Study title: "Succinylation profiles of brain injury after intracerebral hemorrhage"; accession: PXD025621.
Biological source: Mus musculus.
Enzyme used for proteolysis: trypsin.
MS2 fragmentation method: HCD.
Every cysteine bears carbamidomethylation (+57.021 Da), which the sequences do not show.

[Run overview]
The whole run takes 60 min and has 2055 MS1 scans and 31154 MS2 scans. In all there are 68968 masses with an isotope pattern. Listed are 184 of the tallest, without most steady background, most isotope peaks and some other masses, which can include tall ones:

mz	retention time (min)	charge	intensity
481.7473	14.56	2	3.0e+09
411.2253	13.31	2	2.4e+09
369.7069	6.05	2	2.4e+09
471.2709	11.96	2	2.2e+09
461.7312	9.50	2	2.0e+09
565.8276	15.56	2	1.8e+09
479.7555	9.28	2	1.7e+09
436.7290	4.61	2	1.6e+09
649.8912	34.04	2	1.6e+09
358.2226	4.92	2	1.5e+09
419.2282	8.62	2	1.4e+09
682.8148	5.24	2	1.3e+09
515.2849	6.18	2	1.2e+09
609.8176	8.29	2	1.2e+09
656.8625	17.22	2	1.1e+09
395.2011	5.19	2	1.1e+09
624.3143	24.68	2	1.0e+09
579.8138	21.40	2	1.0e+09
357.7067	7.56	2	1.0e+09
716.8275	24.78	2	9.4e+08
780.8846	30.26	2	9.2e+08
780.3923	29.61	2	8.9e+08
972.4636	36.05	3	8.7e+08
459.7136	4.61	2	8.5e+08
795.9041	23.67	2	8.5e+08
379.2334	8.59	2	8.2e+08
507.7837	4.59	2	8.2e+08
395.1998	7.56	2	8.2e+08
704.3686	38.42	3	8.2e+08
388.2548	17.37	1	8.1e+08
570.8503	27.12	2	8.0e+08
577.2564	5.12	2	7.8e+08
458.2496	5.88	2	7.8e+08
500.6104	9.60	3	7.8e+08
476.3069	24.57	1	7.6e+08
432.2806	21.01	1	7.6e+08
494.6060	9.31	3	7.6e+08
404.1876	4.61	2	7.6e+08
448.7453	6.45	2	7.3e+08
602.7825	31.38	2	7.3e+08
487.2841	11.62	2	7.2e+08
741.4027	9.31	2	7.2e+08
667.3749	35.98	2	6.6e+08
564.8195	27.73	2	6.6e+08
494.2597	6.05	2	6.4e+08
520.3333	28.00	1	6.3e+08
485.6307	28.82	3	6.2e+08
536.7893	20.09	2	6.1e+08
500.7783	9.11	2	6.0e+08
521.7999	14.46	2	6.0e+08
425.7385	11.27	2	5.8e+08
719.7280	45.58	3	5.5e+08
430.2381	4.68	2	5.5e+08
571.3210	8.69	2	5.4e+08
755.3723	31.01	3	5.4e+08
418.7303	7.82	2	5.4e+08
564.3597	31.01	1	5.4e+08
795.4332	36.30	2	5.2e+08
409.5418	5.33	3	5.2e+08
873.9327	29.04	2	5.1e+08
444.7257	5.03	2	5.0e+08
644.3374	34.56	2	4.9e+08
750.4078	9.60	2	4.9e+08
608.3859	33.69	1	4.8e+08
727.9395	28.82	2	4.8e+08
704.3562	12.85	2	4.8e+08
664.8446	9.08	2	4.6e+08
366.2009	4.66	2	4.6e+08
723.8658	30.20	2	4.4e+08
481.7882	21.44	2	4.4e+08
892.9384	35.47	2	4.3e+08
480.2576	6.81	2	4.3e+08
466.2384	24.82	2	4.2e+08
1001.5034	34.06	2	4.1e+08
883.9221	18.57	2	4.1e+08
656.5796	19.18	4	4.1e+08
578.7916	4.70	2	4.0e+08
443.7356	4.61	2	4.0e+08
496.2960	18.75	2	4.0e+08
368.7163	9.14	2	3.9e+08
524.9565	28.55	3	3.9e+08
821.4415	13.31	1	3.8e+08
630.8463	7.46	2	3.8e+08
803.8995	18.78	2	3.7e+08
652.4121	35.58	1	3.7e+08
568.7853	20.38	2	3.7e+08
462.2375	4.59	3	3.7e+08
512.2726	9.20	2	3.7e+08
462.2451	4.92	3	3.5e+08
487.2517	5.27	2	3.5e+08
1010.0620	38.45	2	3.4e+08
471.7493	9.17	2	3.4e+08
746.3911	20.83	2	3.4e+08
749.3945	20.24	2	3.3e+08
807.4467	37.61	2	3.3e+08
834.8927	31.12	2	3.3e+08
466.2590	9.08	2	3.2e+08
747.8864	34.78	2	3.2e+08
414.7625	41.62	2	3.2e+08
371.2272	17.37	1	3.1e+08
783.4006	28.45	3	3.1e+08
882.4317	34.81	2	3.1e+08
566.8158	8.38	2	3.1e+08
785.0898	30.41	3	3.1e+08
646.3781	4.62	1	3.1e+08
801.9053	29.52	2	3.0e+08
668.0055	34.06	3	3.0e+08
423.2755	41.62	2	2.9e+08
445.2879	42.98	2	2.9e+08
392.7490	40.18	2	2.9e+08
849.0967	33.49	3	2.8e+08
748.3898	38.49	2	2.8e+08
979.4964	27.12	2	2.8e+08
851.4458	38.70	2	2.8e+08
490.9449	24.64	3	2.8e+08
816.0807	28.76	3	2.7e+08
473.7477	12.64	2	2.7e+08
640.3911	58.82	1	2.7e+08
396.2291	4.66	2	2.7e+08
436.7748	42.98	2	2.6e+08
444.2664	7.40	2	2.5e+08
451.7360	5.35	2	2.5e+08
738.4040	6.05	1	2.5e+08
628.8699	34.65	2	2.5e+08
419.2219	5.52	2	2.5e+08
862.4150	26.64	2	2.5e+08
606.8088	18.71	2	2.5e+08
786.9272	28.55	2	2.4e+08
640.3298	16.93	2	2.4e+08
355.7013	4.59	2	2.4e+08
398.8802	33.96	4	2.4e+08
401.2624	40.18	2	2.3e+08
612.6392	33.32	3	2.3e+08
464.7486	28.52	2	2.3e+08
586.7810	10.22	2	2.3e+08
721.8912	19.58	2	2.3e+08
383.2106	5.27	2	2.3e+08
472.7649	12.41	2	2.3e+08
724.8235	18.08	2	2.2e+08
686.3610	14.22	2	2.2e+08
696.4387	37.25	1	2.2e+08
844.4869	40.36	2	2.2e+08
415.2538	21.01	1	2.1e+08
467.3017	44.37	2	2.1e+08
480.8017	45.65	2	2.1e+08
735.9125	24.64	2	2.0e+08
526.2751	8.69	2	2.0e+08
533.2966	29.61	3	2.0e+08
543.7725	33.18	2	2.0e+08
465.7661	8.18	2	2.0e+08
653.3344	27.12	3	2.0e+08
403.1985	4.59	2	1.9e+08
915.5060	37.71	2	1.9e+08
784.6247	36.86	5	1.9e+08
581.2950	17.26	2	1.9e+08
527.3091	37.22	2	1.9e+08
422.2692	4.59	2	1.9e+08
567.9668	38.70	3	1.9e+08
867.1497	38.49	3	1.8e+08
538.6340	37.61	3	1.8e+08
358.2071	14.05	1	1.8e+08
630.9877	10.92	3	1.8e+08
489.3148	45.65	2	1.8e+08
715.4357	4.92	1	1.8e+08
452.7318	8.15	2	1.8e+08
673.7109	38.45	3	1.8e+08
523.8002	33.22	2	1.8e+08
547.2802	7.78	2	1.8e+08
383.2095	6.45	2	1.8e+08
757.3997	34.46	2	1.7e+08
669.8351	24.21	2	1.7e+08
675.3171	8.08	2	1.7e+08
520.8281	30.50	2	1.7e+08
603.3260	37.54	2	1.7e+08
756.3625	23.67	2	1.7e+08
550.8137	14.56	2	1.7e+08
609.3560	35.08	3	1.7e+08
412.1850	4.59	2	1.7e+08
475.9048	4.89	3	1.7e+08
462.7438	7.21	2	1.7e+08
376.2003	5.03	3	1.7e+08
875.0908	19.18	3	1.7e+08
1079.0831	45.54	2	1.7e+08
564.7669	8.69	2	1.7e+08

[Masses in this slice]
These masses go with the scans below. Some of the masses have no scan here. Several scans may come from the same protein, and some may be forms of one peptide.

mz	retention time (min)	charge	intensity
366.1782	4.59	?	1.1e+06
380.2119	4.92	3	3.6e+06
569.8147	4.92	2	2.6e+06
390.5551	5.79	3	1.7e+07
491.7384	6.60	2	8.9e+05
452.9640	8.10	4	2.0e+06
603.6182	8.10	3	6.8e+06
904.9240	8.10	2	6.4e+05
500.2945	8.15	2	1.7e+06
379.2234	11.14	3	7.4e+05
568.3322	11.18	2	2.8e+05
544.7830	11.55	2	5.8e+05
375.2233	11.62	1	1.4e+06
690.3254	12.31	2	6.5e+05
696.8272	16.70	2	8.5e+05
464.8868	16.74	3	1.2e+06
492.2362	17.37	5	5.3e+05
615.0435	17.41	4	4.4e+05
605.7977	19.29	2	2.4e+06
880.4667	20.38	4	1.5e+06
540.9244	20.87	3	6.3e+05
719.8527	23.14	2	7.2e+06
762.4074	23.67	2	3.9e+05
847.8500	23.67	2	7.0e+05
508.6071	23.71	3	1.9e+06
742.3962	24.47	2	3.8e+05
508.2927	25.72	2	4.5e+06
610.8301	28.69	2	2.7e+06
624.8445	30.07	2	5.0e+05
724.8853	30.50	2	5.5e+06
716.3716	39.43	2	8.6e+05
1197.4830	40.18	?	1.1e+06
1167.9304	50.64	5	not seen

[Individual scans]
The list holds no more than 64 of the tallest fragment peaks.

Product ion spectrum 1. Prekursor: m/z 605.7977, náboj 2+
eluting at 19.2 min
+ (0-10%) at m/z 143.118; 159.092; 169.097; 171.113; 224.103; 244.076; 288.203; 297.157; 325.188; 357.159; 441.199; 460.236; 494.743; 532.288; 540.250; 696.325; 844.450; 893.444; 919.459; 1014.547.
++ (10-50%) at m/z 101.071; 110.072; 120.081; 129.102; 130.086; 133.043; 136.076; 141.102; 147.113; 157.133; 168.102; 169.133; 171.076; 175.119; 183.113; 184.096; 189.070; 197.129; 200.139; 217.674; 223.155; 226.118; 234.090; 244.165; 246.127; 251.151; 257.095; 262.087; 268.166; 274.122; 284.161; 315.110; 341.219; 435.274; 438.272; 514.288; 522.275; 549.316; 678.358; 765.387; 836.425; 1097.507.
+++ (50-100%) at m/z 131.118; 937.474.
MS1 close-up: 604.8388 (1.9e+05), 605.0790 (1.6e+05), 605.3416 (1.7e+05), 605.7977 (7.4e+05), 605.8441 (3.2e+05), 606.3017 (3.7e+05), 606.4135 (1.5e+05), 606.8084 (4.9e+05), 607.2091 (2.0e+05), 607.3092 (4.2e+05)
Peaks accounted for:
mz,ion
175.119,y1
288.203,y2
435.274,y3
549.316,y4
678.358,y5
765.387,y6
836.425,y7
937.474,y8
1097.507,y9
274.122,b2
532.288,y4-NH3
919.459,y8-H2O
460.236,y8-H2O++
540.250,y9-H2O++
357.159,b3-H2O
246.127,a2
120.081,imm(F)
133.043,imm(C(cam))
Proposed peptide: ICTASENFLR - near certain, 99%
From: Neuronal membrane glycoprotein M6-a (Gpm6a, P35802)

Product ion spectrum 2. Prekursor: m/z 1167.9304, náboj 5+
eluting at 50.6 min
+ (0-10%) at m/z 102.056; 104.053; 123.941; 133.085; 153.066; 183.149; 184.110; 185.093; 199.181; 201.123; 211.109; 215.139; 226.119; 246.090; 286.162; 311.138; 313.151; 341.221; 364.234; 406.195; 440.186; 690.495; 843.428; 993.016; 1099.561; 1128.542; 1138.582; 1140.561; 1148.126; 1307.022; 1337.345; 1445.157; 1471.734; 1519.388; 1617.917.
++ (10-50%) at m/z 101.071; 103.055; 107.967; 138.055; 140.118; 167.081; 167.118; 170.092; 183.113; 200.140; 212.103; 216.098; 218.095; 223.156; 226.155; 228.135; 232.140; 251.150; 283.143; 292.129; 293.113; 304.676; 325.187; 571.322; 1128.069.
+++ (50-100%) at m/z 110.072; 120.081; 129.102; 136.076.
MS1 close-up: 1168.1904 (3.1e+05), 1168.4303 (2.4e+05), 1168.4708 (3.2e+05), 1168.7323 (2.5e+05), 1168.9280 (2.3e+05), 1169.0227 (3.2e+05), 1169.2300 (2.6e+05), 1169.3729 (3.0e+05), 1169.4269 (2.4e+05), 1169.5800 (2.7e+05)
Peaks accounted for: none
Proposed peptide: no confident match

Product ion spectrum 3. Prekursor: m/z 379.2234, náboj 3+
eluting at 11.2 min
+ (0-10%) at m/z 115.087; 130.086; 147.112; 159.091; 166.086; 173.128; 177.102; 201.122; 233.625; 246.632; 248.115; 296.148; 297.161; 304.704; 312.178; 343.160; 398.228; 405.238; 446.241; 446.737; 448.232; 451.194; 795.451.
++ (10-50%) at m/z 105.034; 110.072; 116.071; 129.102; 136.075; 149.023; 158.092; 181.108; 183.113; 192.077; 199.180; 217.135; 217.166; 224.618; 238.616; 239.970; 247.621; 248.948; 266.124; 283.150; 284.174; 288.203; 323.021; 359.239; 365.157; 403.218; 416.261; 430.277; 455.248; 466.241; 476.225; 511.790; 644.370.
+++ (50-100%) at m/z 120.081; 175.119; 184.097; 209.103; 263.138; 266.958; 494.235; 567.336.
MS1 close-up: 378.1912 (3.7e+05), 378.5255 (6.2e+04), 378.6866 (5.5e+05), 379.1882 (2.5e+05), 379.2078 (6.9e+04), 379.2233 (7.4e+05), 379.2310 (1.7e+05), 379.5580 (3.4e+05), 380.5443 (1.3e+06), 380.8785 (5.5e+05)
Peaks accounted for:
mz,ion
175.119,y1
288.203,y2
359.239,y3
430.277,y4
567.336,y5
284.174,y5++
795.451,y6
398.228,y6++
455.248,y7++
511.790,y8++
158.092,y1-NH3
446.737,y7-NH3++
199.180,a2
110.072,imm(H)
Proposed peptide: LLNK(succ)HAALR - near certain, 99%
From: Spectrin beta chain (Sptbn2, Q68FG2)

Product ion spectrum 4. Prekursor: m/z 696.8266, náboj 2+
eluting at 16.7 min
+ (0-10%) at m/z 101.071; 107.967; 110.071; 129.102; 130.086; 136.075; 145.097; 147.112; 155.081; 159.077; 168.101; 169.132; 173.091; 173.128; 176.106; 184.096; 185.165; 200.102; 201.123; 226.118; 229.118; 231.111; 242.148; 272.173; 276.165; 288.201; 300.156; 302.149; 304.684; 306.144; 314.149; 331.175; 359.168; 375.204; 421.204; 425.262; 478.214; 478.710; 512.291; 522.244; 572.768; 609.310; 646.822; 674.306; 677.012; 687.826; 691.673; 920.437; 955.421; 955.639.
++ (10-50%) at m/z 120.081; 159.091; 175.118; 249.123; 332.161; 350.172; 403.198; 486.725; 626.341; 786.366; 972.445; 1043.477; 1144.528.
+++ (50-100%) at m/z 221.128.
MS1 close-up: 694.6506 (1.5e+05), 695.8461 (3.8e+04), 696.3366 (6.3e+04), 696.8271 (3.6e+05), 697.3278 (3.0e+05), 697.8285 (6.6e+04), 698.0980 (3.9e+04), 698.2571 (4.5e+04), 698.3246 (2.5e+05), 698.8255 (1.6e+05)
Peaks accounted for:
mz,ion
175.118,y1
288.201,y2
425.262,y3
512.291,y4
626.341,y5
786.366,y6
972.445,y7
486.725,y7++
1043.477,y8
522.244,y8++
1144.528,y9
572.768,y9++
249.123,b2
350.172,b3
421.204,b4
609.310,y5-NH3
955.421,y7-NH3
478.214,y7-NH3++
231.111,b2-H2O
332.161,b3-H2O
403.198,b4-H2O
221.128,a2
687.826,precursor-H2O++
145.097,int TA-CO
155.081,int TA-H2O
173.091,int TA
359.168,int TAW
110.071,imm(H)
120.081,imm(F)
159.091,imm(W)
Proposed peptide: TFTAWCNSHLR - near certain, 99%
From: Alpha-actinin-1 (Actn1, Q7TPR4) (or a close relative)

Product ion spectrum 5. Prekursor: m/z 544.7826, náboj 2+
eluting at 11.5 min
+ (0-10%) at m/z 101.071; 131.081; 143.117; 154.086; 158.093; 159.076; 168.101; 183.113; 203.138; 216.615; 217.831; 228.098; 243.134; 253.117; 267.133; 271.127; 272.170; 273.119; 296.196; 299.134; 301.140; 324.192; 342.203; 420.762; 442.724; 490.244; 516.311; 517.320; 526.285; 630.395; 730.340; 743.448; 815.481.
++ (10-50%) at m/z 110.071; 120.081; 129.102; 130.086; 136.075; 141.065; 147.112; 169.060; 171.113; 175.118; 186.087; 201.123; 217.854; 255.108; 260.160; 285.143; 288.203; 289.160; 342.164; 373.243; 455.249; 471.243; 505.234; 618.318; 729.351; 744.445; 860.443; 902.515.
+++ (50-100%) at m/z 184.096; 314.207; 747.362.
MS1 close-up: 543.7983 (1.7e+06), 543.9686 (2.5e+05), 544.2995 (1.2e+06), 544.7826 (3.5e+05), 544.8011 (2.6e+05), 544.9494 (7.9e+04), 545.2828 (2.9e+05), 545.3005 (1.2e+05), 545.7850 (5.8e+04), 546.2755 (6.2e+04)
Peaks accounted for:
mz,ion
175.118,y1
289.160,y2
505.234,y4
618.318,y5
747.362,y6
860.443,y7
342.203,b2
471.243,b3
158.093,y1-NH3
729.351,y6-H2O
730.340,y6-NH3
324.192,b2-H2O
201.123,a1
314.207,a2
Proposed peptide: K(succ)LELSENR - near certain, 99%
From: Acidic leucine-rich nuclear phosphoprotein 32 family member A (Anp32a, O35381) (or a close relative)

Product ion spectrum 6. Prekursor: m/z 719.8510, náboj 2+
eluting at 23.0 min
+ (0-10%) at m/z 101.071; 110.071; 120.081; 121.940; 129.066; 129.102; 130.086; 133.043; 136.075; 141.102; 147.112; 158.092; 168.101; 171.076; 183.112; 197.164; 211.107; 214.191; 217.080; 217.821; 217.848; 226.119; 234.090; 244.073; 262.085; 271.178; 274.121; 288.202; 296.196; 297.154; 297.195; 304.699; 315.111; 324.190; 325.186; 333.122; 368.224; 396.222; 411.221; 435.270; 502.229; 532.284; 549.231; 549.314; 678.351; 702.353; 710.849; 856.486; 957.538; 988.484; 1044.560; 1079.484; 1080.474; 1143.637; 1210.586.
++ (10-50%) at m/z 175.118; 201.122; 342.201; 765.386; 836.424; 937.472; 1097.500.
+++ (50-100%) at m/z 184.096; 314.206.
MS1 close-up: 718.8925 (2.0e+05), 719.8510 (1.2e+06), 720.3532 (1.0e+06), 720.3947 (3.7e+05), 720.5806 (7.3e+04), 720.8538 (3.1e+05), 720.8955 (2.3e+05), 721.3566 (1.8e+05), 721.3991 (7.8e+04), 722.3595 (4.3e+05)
Compared with scan 1, this peptide measures about 228.11 Da heavier. The peaks in common include that scan's y2, y3, y4, y5, y6, y7, y8 and y9. Moved by the same mass: scan 1's b2 to 502.229 (b3 here).
Peaks accounted for:
mz,ion
175.118,y1
288.202,y2
435.270,y3
549.314,y4
678.351,y5
765.386,y6
836.424,y7
937.472,y8
1097.500,y9
1210.586,y10
342.201,b2
502.229,b3
158.092,y1-NH3
271.178,y2-NH3
532.284,y4-NH3
1079.484,y9-H2O
1080.474,y9-NH3
324.190,b2-H2O
201.122,a1
314.206,a2
710.849,precursor-H2O++
217.080,int SE
234.090,int CT-CO
244.073,int CT-H2O
262.085,int CT
274.121,int IC
315.111,int CTA-H2O
333.122,int CTA
120.081,imm(F)
133.043,imm(C(cam))
Proposed peptide: K(succ)ICTASENFLR - near certain, 99%
From: Neuronal membrane glycoprotein M6-a (Gpm6a, P35802)

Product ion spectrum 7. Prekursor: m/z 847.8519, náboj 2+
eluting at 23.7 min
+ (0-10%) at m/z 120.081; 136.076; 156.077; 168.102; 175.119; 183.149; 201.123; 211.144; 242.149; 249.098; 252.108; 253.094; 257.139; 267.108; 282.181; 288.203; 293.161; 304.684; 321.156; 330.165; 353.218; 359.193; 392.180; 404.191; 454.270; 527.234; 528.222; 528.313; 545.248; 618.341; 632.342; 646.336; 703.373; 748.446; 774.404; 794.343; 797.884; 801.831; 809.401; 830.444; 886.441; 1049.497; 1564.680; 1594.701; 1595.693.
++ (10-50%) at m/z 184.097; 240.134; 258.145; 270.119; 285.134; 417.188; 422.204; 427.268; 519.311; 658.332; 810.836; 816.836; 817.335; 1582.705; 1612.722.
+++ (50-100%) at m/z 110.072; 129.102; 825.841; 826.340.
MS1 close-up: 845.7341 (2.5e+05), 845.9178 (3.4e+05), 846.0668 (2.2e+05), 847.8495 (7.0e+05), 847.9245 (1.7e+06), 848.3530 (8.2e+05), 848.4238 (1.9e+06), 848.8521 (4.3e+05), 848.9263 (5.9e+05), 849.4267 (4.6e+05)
Peaks accounted for: none
Proposed peptide: unidentified

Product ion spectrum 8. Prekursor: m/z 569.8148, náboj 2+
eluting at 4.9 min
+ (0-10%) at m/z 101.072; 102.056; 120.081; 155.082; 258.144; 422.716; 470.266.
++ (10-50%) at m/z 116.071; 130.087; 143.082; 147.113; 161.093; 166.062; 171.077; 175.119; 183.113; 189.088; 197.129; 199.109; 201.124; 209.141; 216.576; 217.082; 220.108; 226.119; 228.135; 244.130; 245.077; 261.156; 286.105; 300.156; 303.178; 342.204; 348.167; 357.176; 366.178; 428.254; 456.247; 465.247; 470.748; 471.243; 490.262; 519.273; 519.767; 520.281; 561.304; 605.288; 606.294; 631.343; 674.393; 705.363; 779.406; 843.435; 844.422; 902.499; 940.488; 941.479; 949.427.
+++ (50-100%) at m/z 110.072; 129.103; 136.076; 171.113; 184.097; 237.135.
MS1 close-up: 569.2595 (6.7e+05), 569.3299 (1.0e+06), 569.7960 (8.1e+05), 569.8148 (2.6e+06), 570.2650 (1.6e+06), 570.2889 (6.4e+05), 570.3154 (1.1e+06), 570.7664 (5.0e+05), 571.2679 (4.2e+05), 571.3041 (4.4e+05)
Peaks accounted for:
mz,ion
147.113,y1
261.156,y2
561.304,y5
902.499,y7
520.281,y8++
237.135,b2
465.247,b3
779.406,b6
129.103,y1-H2O
130.087,y1-NH3
244.130,y2-NH3
209.141,a2
110.072,imm(H)
Proposed peptide: VHK(succ)ISNVNK - near certain, 99%
From: Alpha-actinin-1 (Actn1, Q7TPR4)

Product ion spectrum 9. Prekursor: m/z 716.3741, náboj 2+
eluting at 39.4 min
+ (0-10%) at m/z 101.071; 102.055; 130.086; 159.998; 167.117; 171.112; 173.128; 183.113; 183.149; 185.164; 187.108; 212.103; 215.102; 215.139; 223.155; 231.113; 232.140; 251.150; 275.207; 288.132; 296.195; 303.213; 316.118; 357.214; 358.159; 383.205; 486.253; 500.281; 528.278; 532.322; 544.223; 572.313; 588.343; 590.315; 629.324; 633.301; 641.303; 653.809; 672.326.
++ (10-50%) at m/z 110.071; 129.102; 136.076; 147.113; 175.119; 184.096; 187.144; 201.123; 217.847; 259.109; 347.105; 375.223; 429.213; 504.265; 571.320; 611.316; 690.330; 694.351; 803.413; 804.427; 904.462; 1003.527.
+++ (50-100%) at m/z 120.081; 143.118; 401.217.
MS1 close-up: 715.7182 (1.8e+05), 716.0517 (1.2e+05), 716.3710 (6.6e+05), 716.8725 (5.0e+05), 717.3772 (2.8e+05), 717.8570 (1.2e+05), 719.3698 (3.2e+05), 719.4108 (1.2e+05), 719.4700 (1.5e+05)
Peaks accounted for:
mz,ion
147.113,y1
375.223,y2
504.265,y3
633.301,y4
690.330,y5
803.413,y6
904.462,y7
1003.527,y8
259.109,b2
429.213,b4
528.278,b5
629.324,b6
129.102,y1-H2O
130.086,y1-NH3
357.214,y2-H2O
486.253,y3-H2O
672.326,y5-H2O
611.316,b6-H2O
231.113,a2
288.132,a3
401.217,a4
544.223,int GEEK(succ)
101.071,imm(Q)
102.055,imm(E)
120.081,imm(F)
Proposed peptide: (pyro)-QFGIVTIGEEK(succ)K - near certain, 99%
From: Neuronal membrane glycoprotein M6-a (Gpm6a, P35802)

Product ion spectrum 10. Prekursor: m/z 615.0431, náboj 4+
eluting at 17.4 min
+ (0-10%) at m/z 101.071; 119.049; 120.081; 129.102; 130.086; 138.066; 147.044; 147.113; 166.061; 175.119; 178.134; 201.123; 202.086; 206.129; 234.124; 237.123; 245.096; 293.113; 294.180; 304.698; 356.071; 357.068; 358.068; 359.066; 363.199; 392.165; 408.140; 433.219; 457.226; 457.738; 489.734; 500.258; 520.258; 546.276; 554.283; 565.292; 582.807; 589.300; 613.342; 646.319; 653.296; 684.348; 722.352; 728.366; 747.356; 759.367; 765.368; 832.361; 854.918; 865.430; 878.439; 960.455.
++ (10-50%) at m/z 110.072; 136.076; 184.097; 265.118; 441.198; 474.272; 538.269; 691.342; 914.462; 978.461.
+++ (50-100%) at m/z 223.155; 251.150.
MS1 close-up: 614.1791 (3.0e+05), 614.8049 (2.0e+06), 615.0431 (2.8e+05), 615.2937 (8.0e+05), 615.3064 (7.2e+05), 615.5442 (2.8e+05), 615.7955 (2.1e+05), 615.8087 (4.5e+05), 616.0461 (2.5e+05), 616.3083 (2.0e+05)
Peaks accounted for:
mz,ion
175.119,y1
363.199,y3
500.258,y4
613.342,y5
728.366,y6
865.430,y7
433.219,y7++
554.283,y9++
747.356,y12++
854.918,y14++
646.319,y15+++
722.352,y17+++
765.368,y18+++
293.113,b2
408.140,b3
653.296,b15+++
960.455,y15-NH3++
265.118,a2
101.071,imm(Q)
110.072,imm(H)
136.076,imm(Y)
Proposed peptide: YEDIK(succ)SKEEQELHDIHSTR - very likely, 90%; YEDIKSK(succ)EEQELHDIHSTR - long shot, 10%
The fragments leave the site open.
From: Neuronal membrane glycoprotein M6-a (Gpm6a, P35802)

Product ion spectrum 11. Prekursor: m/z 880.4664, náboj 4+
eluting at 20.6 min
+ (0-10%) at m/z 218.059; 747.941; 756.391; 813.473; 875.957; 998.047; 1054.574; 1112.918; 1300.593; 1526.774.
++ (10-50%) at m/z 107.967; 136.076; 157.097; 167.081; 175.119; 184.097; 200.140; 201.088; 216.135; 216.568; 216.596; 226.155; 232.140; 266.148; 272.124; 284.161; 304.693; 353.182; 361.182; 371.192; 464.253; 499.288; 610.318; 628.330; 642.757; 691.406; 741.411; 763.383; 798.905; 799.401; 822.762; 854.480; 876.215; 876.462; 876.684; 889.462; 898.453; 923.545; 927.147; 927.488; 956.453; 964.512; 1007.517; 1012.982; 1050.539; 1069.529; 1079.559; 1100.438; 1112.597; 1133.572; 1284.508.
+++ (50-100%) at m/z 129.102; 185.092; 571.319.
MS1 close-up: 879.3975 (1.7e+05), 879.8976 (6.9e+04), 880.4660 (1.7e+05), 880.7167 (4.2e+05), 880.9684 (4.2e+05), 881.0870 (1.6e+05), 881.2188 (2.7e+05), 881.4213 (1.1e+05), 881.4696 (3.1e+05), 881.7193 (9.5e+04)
Peaks accounted for: none
Proposed peptide: unassigned

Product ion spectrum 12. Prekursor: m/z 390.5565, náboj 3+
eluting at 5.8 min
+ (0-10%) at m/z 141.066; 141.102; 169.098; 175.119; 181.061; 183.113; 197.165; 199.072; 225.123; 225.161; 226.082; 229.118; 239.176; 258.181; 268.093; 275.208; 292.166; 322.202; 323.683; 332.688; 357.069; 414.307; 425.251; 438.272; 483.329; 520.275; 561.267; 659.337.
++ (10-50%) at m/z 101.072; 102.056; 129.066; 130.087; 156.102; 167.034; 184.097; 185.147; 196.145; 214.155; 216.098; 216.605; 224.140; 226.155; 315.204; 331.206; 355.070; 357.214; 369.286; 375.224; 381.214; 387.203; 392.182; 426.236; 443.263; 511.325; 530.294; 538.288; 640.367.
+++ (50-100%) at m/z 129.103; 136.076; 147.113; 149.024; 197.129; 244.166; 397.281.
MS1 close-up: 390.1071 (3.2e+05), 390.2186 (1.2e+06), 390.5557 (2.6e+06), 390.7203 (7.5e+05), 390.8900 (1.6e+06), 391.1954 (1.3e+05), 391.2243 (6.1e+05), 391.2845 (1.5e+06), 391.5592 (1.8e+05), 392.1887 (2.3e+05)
Peaks accounted for: none
Proposed peptide: not identified

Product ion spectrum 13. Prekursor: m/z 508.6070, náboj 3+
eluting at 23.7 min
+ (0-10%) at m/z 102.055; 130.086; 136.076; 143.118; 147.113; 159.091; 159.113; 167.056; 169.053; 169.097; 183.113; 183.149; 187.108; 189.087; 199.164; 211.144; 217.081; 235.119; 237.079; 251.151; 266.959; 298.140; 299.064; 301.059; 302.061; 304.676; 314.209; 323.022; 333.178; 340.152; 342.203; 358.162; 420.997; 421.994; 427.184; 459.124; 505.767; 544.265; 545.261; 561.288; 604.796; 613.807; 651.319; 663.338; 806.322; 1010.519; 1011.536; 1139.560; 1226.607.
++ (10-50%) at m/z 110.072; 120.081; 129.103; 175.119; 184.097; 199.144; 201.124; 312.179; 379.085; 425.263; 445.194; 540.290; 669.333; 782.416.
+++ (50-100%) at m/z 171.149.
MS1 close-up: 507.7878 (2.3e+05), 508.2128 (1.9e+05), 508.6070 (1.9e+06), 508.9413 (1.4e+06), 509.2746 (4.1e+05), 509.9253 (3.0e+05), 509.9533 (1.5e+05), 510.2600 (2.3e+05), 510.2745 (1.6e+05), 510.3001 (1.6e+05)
Peaks accounted for:
mz,ion
175.119,y1
312.179,y2
425.263,y3
540.290,y4
669.333,y5
782.416,y6
1010.519,y7
505.767,y7++
1139.560,y8
1226.607,y9
613.807,y9++
663.338,y10++
199.144,b2
651.319,y5-H2O
561.288,y8-H2O++
604.796,y9-H2O++
171.149,a2
159.113,int VS-CO
169.097,int VS-H2O
187.108,int VS
189.087,int SE-CO
217.081,int SE
251.151,int LH
314.209,int K(succ)L-CO
340.152,int EK(succ)-H2O
342.203,int K(succ)L
358.162,int EK(succ)
427.184,int SEK(succ)-H2O
445.194,int SEK(succ)
544.265,int VSEK(succ)
102.055,imm(E)
110.072,imm(H)
Proposed peptide: VVVSEK(succ)LEDLHR - near certain, 99%
From: Spectrin beta chain (Sptbn2, Q68FG2)

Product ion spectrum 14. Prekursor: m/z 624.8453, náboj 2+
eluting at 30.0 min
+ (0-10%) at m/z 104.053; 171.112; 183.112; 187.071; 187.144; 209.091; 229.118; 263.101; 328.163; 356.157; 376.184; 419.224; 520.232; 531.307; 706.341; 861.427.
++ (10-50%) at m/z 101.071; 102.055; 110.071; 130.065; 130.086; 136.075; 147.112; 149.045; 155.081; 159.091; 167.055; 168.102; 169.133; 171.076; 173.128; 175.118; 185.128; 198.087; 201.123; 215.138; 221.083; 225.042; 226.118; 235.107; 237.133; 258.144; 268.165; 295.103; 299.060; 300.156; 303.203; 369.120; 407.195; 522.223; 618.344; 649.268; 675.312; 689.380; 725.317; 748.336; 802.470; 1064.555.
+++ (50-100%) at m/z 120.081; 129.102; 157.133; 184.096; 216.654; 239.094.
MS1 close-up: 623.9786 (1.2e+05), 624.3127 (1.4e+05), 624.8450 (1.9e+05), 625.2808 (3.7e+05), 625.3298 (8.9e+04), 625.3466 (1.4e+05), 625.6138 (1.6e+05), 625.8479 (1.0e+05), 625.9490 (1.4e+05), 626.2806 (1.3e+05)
Peaks accounted for:
mz,ion
147.112,y1
303.203,y3
531.307,y4
618.344,y5
689.380,y6
802.470,y7
1064.555,y9
185.128,b2
300.156,b3
129.102,y1-H2O
130.086,y1-NH3
157.133,a2
376.184,int LDF
120.081,imm(F)
Proposed peptide: ALDFIASK(succ)GVK - near certain, 99%
From: Alpha-actinin-1 (Actn1, Q7TPR4) (or a close relative)

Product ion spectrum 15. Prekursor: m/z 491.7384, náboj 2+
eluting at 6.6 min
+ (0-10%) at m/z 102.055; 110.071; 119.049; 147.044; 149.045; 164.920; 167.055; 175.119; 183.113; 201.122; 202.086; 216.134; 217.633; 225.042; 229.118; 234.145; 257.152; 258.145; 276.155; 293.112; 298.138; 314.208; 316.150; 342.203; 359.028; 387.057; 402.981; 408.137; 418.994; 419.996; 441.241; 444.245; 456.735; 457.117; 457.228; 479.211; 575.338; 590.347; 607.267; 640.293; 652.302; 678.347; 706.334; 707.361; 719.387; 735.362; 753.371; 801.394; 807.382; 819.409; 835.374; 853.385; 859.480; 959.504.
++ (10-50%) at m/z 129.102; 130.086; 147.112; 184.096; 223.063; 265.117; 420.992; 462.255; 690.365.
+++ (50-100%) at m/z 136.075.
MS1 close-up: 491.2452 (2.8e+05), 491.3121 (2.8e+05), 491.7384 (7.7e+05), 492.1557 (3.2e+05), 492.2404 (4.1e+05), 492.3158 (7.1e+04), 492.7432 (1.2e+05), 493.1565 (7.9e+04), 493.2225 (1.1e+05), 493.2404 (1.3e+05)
Peaks accounted for:
mz,ion
147.112,y1
234.145,y2
462.255,y3
575.338,y4
690.365,y5
819.409,y6
293.112,b2
408.137,b3
129.102,y1-H2O
130.086,y1-NH3
216.134,y2-H2O
444.245,y3-H2O
801.394,y6-H2O
265.117,a2
201.122,int DI-CO
229.118,int DI
298.138,int K(succ)S-H2O
314.208,int IK(succ)-CO
316.150,int K(succ)S
342.203,int IK(succ)
457.228,int DIK(succ)
102.055,imm(E)
136.075,imm(Y)
Proposed peptide: YEDIK(succ)SK - near certain, 99%
From: Neuronal membrane glycoprotein M6-a (Gpm6a, P35802)

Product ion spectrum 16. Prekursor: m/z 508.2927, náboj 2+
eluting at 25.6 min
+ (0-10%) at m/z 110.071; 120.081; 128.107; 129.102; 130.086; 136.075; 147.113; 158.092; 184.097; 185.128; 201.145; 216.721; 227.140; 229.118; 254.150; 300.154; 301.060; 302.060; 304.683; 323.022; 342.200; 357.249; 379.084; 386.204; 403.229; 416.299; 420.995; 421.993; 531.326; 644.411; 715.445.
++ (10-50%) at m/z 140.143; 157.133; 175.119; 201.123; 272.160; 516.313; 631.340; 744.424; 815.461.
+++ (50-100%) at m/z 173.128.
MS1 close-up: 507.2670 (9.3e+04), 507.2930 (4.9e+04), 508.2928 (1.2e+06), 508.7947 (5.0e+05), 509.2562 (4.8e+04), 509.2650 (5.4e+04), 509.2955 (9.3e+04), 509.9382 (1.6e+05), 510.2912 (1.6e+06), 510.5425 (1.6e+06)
Peaks accounted for:
mz,ion
175.119,y1
403.229,y2
516.313,y3
631.340,y4
744.424,y5
815.461,y6
201.123,b2
272.160,b3
158.092,y1-NH3
386.204,y2-NH3
254.150,b3-H2O
173.128,a2
157.133,int LA-CO
185.128,int LA
229.118,int LD
300.154,int ALD
342.200,int LK(succ)
Proposed peptide: SLALDLK(succ)R - near certain, 99%
From: Alpha-methylacyl-CoA racemase (Amacr, O09174)

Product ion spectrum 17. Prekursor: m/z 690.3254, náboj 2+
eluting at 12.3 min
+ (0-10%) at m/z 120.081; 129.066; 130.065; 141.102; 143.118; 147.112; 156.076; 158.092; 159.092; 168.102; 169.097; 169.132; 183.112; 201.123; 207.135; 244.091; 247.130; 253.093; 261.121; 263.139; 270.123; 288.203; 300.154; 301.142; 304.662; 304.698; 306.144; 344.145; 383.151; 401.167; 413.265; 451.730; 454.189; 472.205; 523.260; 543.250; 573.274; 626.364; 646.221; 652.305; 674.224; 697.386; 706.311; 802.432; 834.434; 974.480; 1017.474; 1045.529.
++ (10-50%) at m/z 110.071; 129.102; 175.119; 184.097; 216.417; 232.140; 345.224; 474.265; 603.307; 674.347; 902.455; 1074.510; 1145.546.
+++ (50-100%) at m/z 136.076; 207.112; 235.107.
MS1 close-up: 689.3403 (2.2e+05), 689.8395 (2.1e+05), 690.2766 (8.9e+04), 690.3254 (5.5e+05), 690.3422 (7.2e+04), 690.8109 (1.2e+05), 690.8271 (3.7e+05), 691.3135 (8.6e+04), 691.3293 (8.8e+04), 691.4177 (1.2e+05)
Peaks accounted for:
mz,ion
175.119,y1
232.140,y2
345.224,y3
474.265,y4
603.307,y5
674.347,y6
902.455,y7
451.730,y7++
1017.474,y8
1074.510,y9
1145.546,y10
573.274,y10++
235.107,b2
306.144,b3
706.311,b6
158.092,y1-NH3
207.112,a2
129.066,int AG
244.091,int AGD
300.154,int K(succ)A
344.145,int DK(succ)
401.167,int GDK(succ)
472.205,int AGDK(succ)
136.076,imm(Y)
Proposed peptide: AYAGDK(succ)AEEIGR - near certain, 99%
From: Spectrin beta chain (Sptbn2, Q68FG2)

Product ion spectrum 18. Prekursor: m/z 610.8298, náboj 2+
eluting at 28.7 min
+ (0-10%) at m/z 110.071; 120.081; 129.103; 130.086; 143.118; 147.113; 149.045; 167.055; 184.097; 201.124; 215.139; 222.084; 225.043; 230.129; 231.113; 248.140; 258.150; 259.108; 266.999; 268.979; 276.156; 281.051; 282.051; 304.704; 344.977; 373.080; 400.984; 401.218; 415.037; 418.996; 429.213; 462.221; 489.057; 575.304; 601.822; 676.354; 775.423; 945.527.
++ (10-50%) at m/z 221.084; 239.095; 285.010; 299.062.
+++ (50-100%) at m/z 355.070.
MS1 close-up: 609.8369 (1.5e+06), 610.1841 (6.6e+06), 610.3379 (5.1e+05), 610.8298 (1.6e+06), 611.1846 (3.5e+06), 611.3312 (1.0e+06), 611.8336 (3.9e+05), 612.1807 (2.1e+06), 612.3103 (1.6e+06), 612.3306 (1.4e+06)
Peaks accounted for:
mz,ion
147.113,y1
276.156,y2
462.221,y4
575.304,y5
676.354,y6
775.423,y7
945.527,y9
129.103,y1-H2O
130.086,y1-NH3
259.108,b2-NH3
429.213,b4-NH3
248.140,a2
601.822,precursor-H2O++
120.081,imm(F)
Proposed peptide: QFGIVTIGEEK - very likely, 90%
From: Neuronal membrane glycoprotein M6-a (Gpm6a, P35802)

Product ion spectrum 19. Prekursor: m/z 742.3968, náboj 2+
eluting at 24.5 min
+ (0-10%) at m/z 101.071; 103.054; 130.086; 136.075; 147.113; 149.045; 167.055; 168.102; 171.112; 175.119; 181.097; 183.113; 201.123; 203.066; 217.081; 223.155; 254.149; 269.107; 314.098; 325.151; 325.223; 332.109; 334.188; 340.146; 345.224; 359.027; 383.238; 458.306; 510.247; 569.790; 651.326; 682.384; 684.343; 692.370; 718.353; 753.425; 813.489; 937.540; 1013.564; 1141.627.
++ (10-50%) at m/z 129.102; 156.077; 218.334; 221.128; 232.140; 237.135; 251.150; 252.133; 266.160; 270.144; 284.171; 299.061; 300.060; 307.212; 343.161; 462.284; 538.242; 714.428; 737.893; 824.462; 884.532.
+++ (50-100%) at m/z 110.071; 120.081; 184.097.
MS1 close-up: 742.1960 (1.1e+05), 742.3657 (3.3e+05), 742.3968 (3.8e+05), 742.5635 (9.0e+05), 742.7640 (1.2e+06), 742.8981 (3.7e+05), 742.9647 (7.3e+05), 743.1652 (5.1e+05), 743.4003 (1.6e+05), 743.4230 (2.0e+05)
Peaks accounted for:
mz,ion
175.119,y1
232.140,y2
345.224,y3
458.306,y4
714.428,y6
813.489,y7
884.532,y8
1013.564,y9
1141.627,y10
343.161,b2
325.151,b2-H2O
201.123,a1
101.071,imm(Q)
Proposed peptide: K(succ)NQEAVQQLLGR - very likely, 90%
From: Spectrin beta chain (Sptbn2, Q68FG2)

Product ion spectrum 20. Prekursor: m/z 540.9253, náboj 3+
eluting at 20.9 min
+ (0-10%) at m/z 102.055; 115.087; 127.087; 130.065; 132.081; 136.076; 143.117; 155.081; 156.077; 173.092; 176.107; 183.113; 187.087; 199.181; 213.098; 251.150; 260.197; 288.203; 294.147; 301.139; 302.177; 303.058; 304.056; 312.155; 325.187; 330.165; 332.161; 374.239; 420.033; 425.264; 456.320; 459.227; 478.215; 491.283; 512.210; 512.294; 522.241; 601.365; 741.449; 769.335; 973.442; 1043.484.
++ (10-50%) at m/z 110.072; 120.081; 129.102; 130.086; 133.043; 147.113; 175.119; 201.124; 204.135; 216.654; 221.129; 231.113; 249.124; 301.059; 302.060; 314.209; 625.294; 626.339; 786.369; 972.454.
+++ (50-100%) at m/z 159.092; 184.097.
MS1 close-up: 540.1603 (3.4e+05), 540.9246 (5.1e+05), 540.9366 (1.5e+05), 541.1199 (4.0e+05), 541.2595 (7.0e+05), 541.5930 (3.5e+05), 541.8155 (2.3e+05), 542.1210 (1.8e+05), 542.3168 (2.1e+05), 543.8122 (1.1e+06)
Against scan 4, the neutral mass is about 228.12 Da heavier. Recurring here: scan 4's y2, y3, y4, y5, y6, y7, y8 and y8++.
Peaks accounted for:
mz,ion
175.119,y1
288.203,y2
425.264,y3
512.294,y4
626.339,y5
786.369,y6
972.454,y7
1043.484,y8
522.241,y8++
330.165,b2
769.335,y6-NH3
478.215,y7-NH3++
312.155,b2-H2O
459.227,b3-H2O
201.124,a1
110.072,imm(H)
120.081,imm(F)
133.043,imm(C(cam))
159.092,imm(W)
Proposed peptide: K(succ)TFTAWCNSHLR - near certain, 99%
From: Alpha-actinin-1 (Actn1, Q7TPR4) (or a close relative)

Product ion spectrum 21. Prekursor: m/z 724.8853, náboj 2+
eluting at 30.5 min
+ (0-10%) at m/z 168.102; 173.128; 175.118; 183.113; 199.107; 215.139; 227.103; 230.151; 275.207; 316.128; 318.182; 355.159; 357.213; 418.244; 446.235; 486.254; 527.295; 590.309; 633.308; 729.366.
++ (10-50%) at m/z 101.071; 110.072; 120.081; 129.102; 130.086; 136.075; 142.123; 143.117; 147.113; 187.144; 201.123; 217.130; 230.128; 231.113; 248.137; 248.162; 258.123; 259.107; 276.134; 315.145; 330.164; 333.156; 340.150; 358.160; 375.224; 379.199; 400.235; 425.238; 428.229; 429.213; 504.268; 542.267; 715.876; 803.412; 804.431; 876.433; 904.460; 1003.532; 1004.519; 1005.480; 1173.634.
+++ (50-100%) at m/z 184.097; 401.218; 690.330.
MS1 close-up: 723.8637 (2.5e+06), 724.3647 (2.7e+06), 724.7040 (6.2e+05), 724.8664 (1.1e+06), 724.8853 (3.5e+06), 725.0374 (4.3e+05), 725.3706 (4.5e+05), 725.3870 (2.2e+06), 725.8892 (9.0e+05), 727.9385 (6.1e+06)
Compared with scan 9, this peptide measures about 17.02 Da heavier. Shared peaks include that scan's y1, y2, y3, y4, y5, y6, y7 and y8. Moved by the same mass: scan 9's b2 to 276.134, b4 to 446.235.
Peaks accounted for:
mz,ion
147.113,y1
375.224,y2
504.268,y3
633.308,y4
690.330,y5
803.412,y6
904.460,y7
1003.532,y8
1173.634,y10
276.134,b2
333.156,b3
446.235,b4
129.102,y1-H2O
130.086,y1-NH3
357.213,y2-H2O
486.254,y3-H2O
258.123,b2-H2O
259.107,b2-NH3
315.145,b3-H2O
316.128,b3-NH3
428.229,b4-H2O
429.213,b4-NH3
527.295,b5-H2O
101.071,a1
248.137,a2
418.244,a4
715.876,precursor-H2O++
173.128,int VT-CO
183.113,int VT-H2O
187.144,int TI-CO
201.123,int VT
215.139,int TI
318.182,int FGI
330.164,int EK(succ)-CO
340.150,int EK(succ)-H2O
358.160,int EK(succ)
120.081,imm(F)
Proposed peptide: QFGIVTIGEEK(succ)K - near certain, 99%
From: Neuronal membrane glycoprotein M6-a (Gpm6a, P35802)

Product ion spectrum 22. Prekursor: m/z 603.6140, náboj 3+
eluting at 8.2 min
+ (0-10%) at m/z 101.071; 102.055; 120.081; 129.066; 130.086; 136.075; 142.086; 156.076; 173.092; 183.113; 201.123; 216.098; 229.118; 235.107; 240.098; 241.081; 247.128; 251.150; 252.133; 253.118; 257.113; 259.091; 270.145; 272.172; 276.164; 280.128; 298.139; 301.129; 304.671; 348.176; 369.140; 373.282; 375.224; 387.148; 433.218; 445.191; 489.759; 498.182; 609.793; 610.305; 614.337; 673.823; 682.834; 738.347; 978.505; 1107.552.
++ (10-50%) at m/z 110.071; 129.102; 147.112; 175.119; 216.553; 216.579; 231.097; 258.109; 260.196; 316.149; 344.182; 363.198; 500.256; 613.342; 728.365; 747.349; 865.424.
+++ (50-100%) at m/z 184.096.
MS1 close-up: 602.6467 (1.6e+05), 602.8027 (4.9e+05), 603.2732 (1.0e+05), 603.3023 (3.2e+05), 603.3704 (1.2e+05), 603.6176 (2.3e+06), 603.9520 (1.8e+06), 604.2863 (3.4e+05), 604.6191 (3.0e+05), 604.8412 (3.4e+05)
Relative to scan 10, the neutral mass is about 648.32 Da lighter. Recurring here: that scan's y1, y3, y4, y5, y6, y7, y7++ and y12++.
Peaks accounted for:
mz,ion
175.119,y1
276.164,y2
363.198,y3
500.256,y4
613.342,y5
728.365,y6
865.424,y7
433.218,y7++
978.505,y8
489.759,y8++
1107.552,y9
682.834,y11++
747.349,y12++
316.149,b2
445.191,b3
609.793,y10-NH3++
673.823,y11-H2O++
738.347,y12-H2O++
298.139,b2-H2O
369.140,int EEQ-H2O
387.148,int EEQ
101.071,imm(Q)
102.055,imm(E)
110.071,imm(H)
Proposed peptide: SK(succ)EEQELHDIHSTR - very likely, 90%
From: Neuronal membrane glycoprotein M6-a (Gpm6a, P35802)

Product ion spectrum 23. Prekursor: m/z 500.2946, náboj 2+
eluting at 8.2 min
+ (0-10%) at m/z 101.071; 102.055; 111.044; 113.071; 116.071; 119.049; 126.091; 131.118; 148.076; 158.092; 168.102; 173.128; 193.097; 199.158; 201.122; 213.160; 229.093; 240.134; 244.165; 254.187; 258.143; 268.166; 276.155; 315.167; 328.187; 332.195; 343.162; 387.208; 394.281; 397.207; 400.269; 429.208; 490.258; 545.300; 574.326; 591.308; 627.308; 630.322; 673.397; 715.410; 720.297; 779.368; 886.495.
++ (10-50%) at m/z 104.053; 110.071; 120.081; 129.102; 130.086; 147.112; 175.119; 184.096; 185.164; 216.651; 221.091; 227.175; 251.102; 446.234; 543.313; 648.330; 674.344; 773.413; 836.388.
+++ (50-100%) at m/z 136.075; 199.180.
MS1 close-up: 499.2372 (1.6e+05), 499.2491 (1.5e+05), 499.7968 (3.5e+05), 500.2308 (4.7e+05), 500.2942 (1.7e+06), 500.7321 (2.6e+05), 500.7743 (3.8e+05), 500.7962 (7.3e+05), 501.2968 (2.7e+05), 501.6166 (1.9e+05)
Peaks accounted for:
mz,ion
147.112,y1
332.195,y3
446.234,y4
674.344,y5
773.413,y6
387.208,y6++
886.495,y7
227.175,b2
129.102,y1-H2O
130.086,y1-NH3
201.122,y2-NH3
315.167,y3-NH3
429.208,y4-NH3
199.180,a2
Proposed peptide: IIVK(succ)NNAK - near certain, 99%
From: cAMP-dependent protein kinase type II-beta regulatory subunit (Prkar2b, P31324) (or a close relative)

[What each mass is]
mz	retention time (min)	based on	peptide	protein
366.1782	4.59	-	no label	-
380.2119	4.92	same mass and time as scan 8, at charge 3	VHK(succ)ISNVNK	Actn1
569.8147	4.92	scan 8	VHK(succ)ISNVNK	Actn1
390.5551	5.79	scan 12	no label	-
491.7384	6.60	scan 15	YEDIK(succ)SK	Gpm6a
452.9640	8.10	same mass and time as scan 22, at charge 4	SK(succ)EEQELHDIHSTR	Gpm6a
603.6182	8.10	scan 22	SK(succ)EEQELHDIHSTR	Gpm6a
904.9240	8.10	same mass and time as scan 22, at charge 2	SK(succ)EEQELHDIHSTR	Gpm6a
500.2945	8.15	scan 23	IIVK(succ)NNAK	Prkar2b (or a close relative)
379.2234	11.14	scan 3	LLNK(succ)HAALR	Sptbn2
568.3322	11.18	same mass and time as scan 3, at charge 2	LLNK(succ)HAALR	Sptbn2
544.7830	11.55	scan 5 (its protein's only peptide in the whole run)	K(succ)LELSENR	Anp32a (or a close relative) (rests on one peptide)
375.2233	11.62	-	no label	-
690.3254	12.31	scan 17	AYAGDK(succ)AEEIGR	Sptbn2
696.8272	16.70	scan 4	TFTAWCNSHLR	Actn1 (or a close relative)
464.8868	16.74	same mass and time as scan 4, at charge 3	TFTAWCNSHLR	Actn1 (or a close relative)
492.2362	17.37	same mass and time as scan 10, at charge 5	YEDIK(succ)SKEEQELHDIHSTR (site uncertain)	Gpm6a
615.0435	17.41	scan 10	YEDIK(succ)SKEEQELHDIHSTR (site uncertain)	Gpm6a
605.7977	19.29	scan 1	ICTASENFLR	Gpm6a
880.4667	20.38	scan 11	no label	-
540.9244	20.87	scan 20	K(succ)TFTAWCNSHLR	Actn1 (or a close relative)
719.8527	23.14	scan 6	K(succ)ICTASENFLR	Gpm6a
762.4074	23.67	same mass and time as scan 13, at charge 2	VVVSEK(succ)LEDLHR	Sptbn2
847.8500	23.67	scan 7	no label	-
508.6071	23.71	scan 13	VVVSEK(succ)LEDLHR	Sptbn2
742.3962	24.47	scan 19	K(succ)NQEAVQQLLGR	Sptbn2
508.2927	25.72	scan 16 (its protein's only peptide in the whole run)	SLALDLK(succ)R	Amacr (rests on one peptide)
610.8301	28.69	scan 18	QFGIVTIGEEK	Gpm6a
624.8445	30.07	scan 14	ALDFIASK(succ)GVK	Actn1 (or a close relative)
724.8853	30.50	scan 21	QFGIVTIGEEK(succ)K	Gpm6a
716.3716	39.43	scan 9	(pyro)-QFGIVTIGEEK(succ)K	Gpm6a
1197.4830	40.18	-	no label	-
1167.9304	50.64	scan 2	no label	-

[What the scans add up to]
- Scans 1, 6, 9, 10, 15, 18, 21 and 22: 7 peptides of Neuronal membrane glycoprotein M6-a (Gpm6a, P35802). These scans cover residues 179-200 and 251-269 of its 278 residues.
- Scans 3, 13, 17 and 19: 4 peptides of Spectrin beta chain (Sptbn2, Q68FG2). These scans cover residues 679-687, 1262-1273, 1352-1363 and 1869-1880 of its 2388 residues.
- Scans 4, 8, 14 and 20: 4 peptides of Alpha-actinin-1 (Actn1, Q7TPR4). These scans cover residues 35-46 and 87-106 of its 892 residues. 3 of the peptides could also come from a close relative.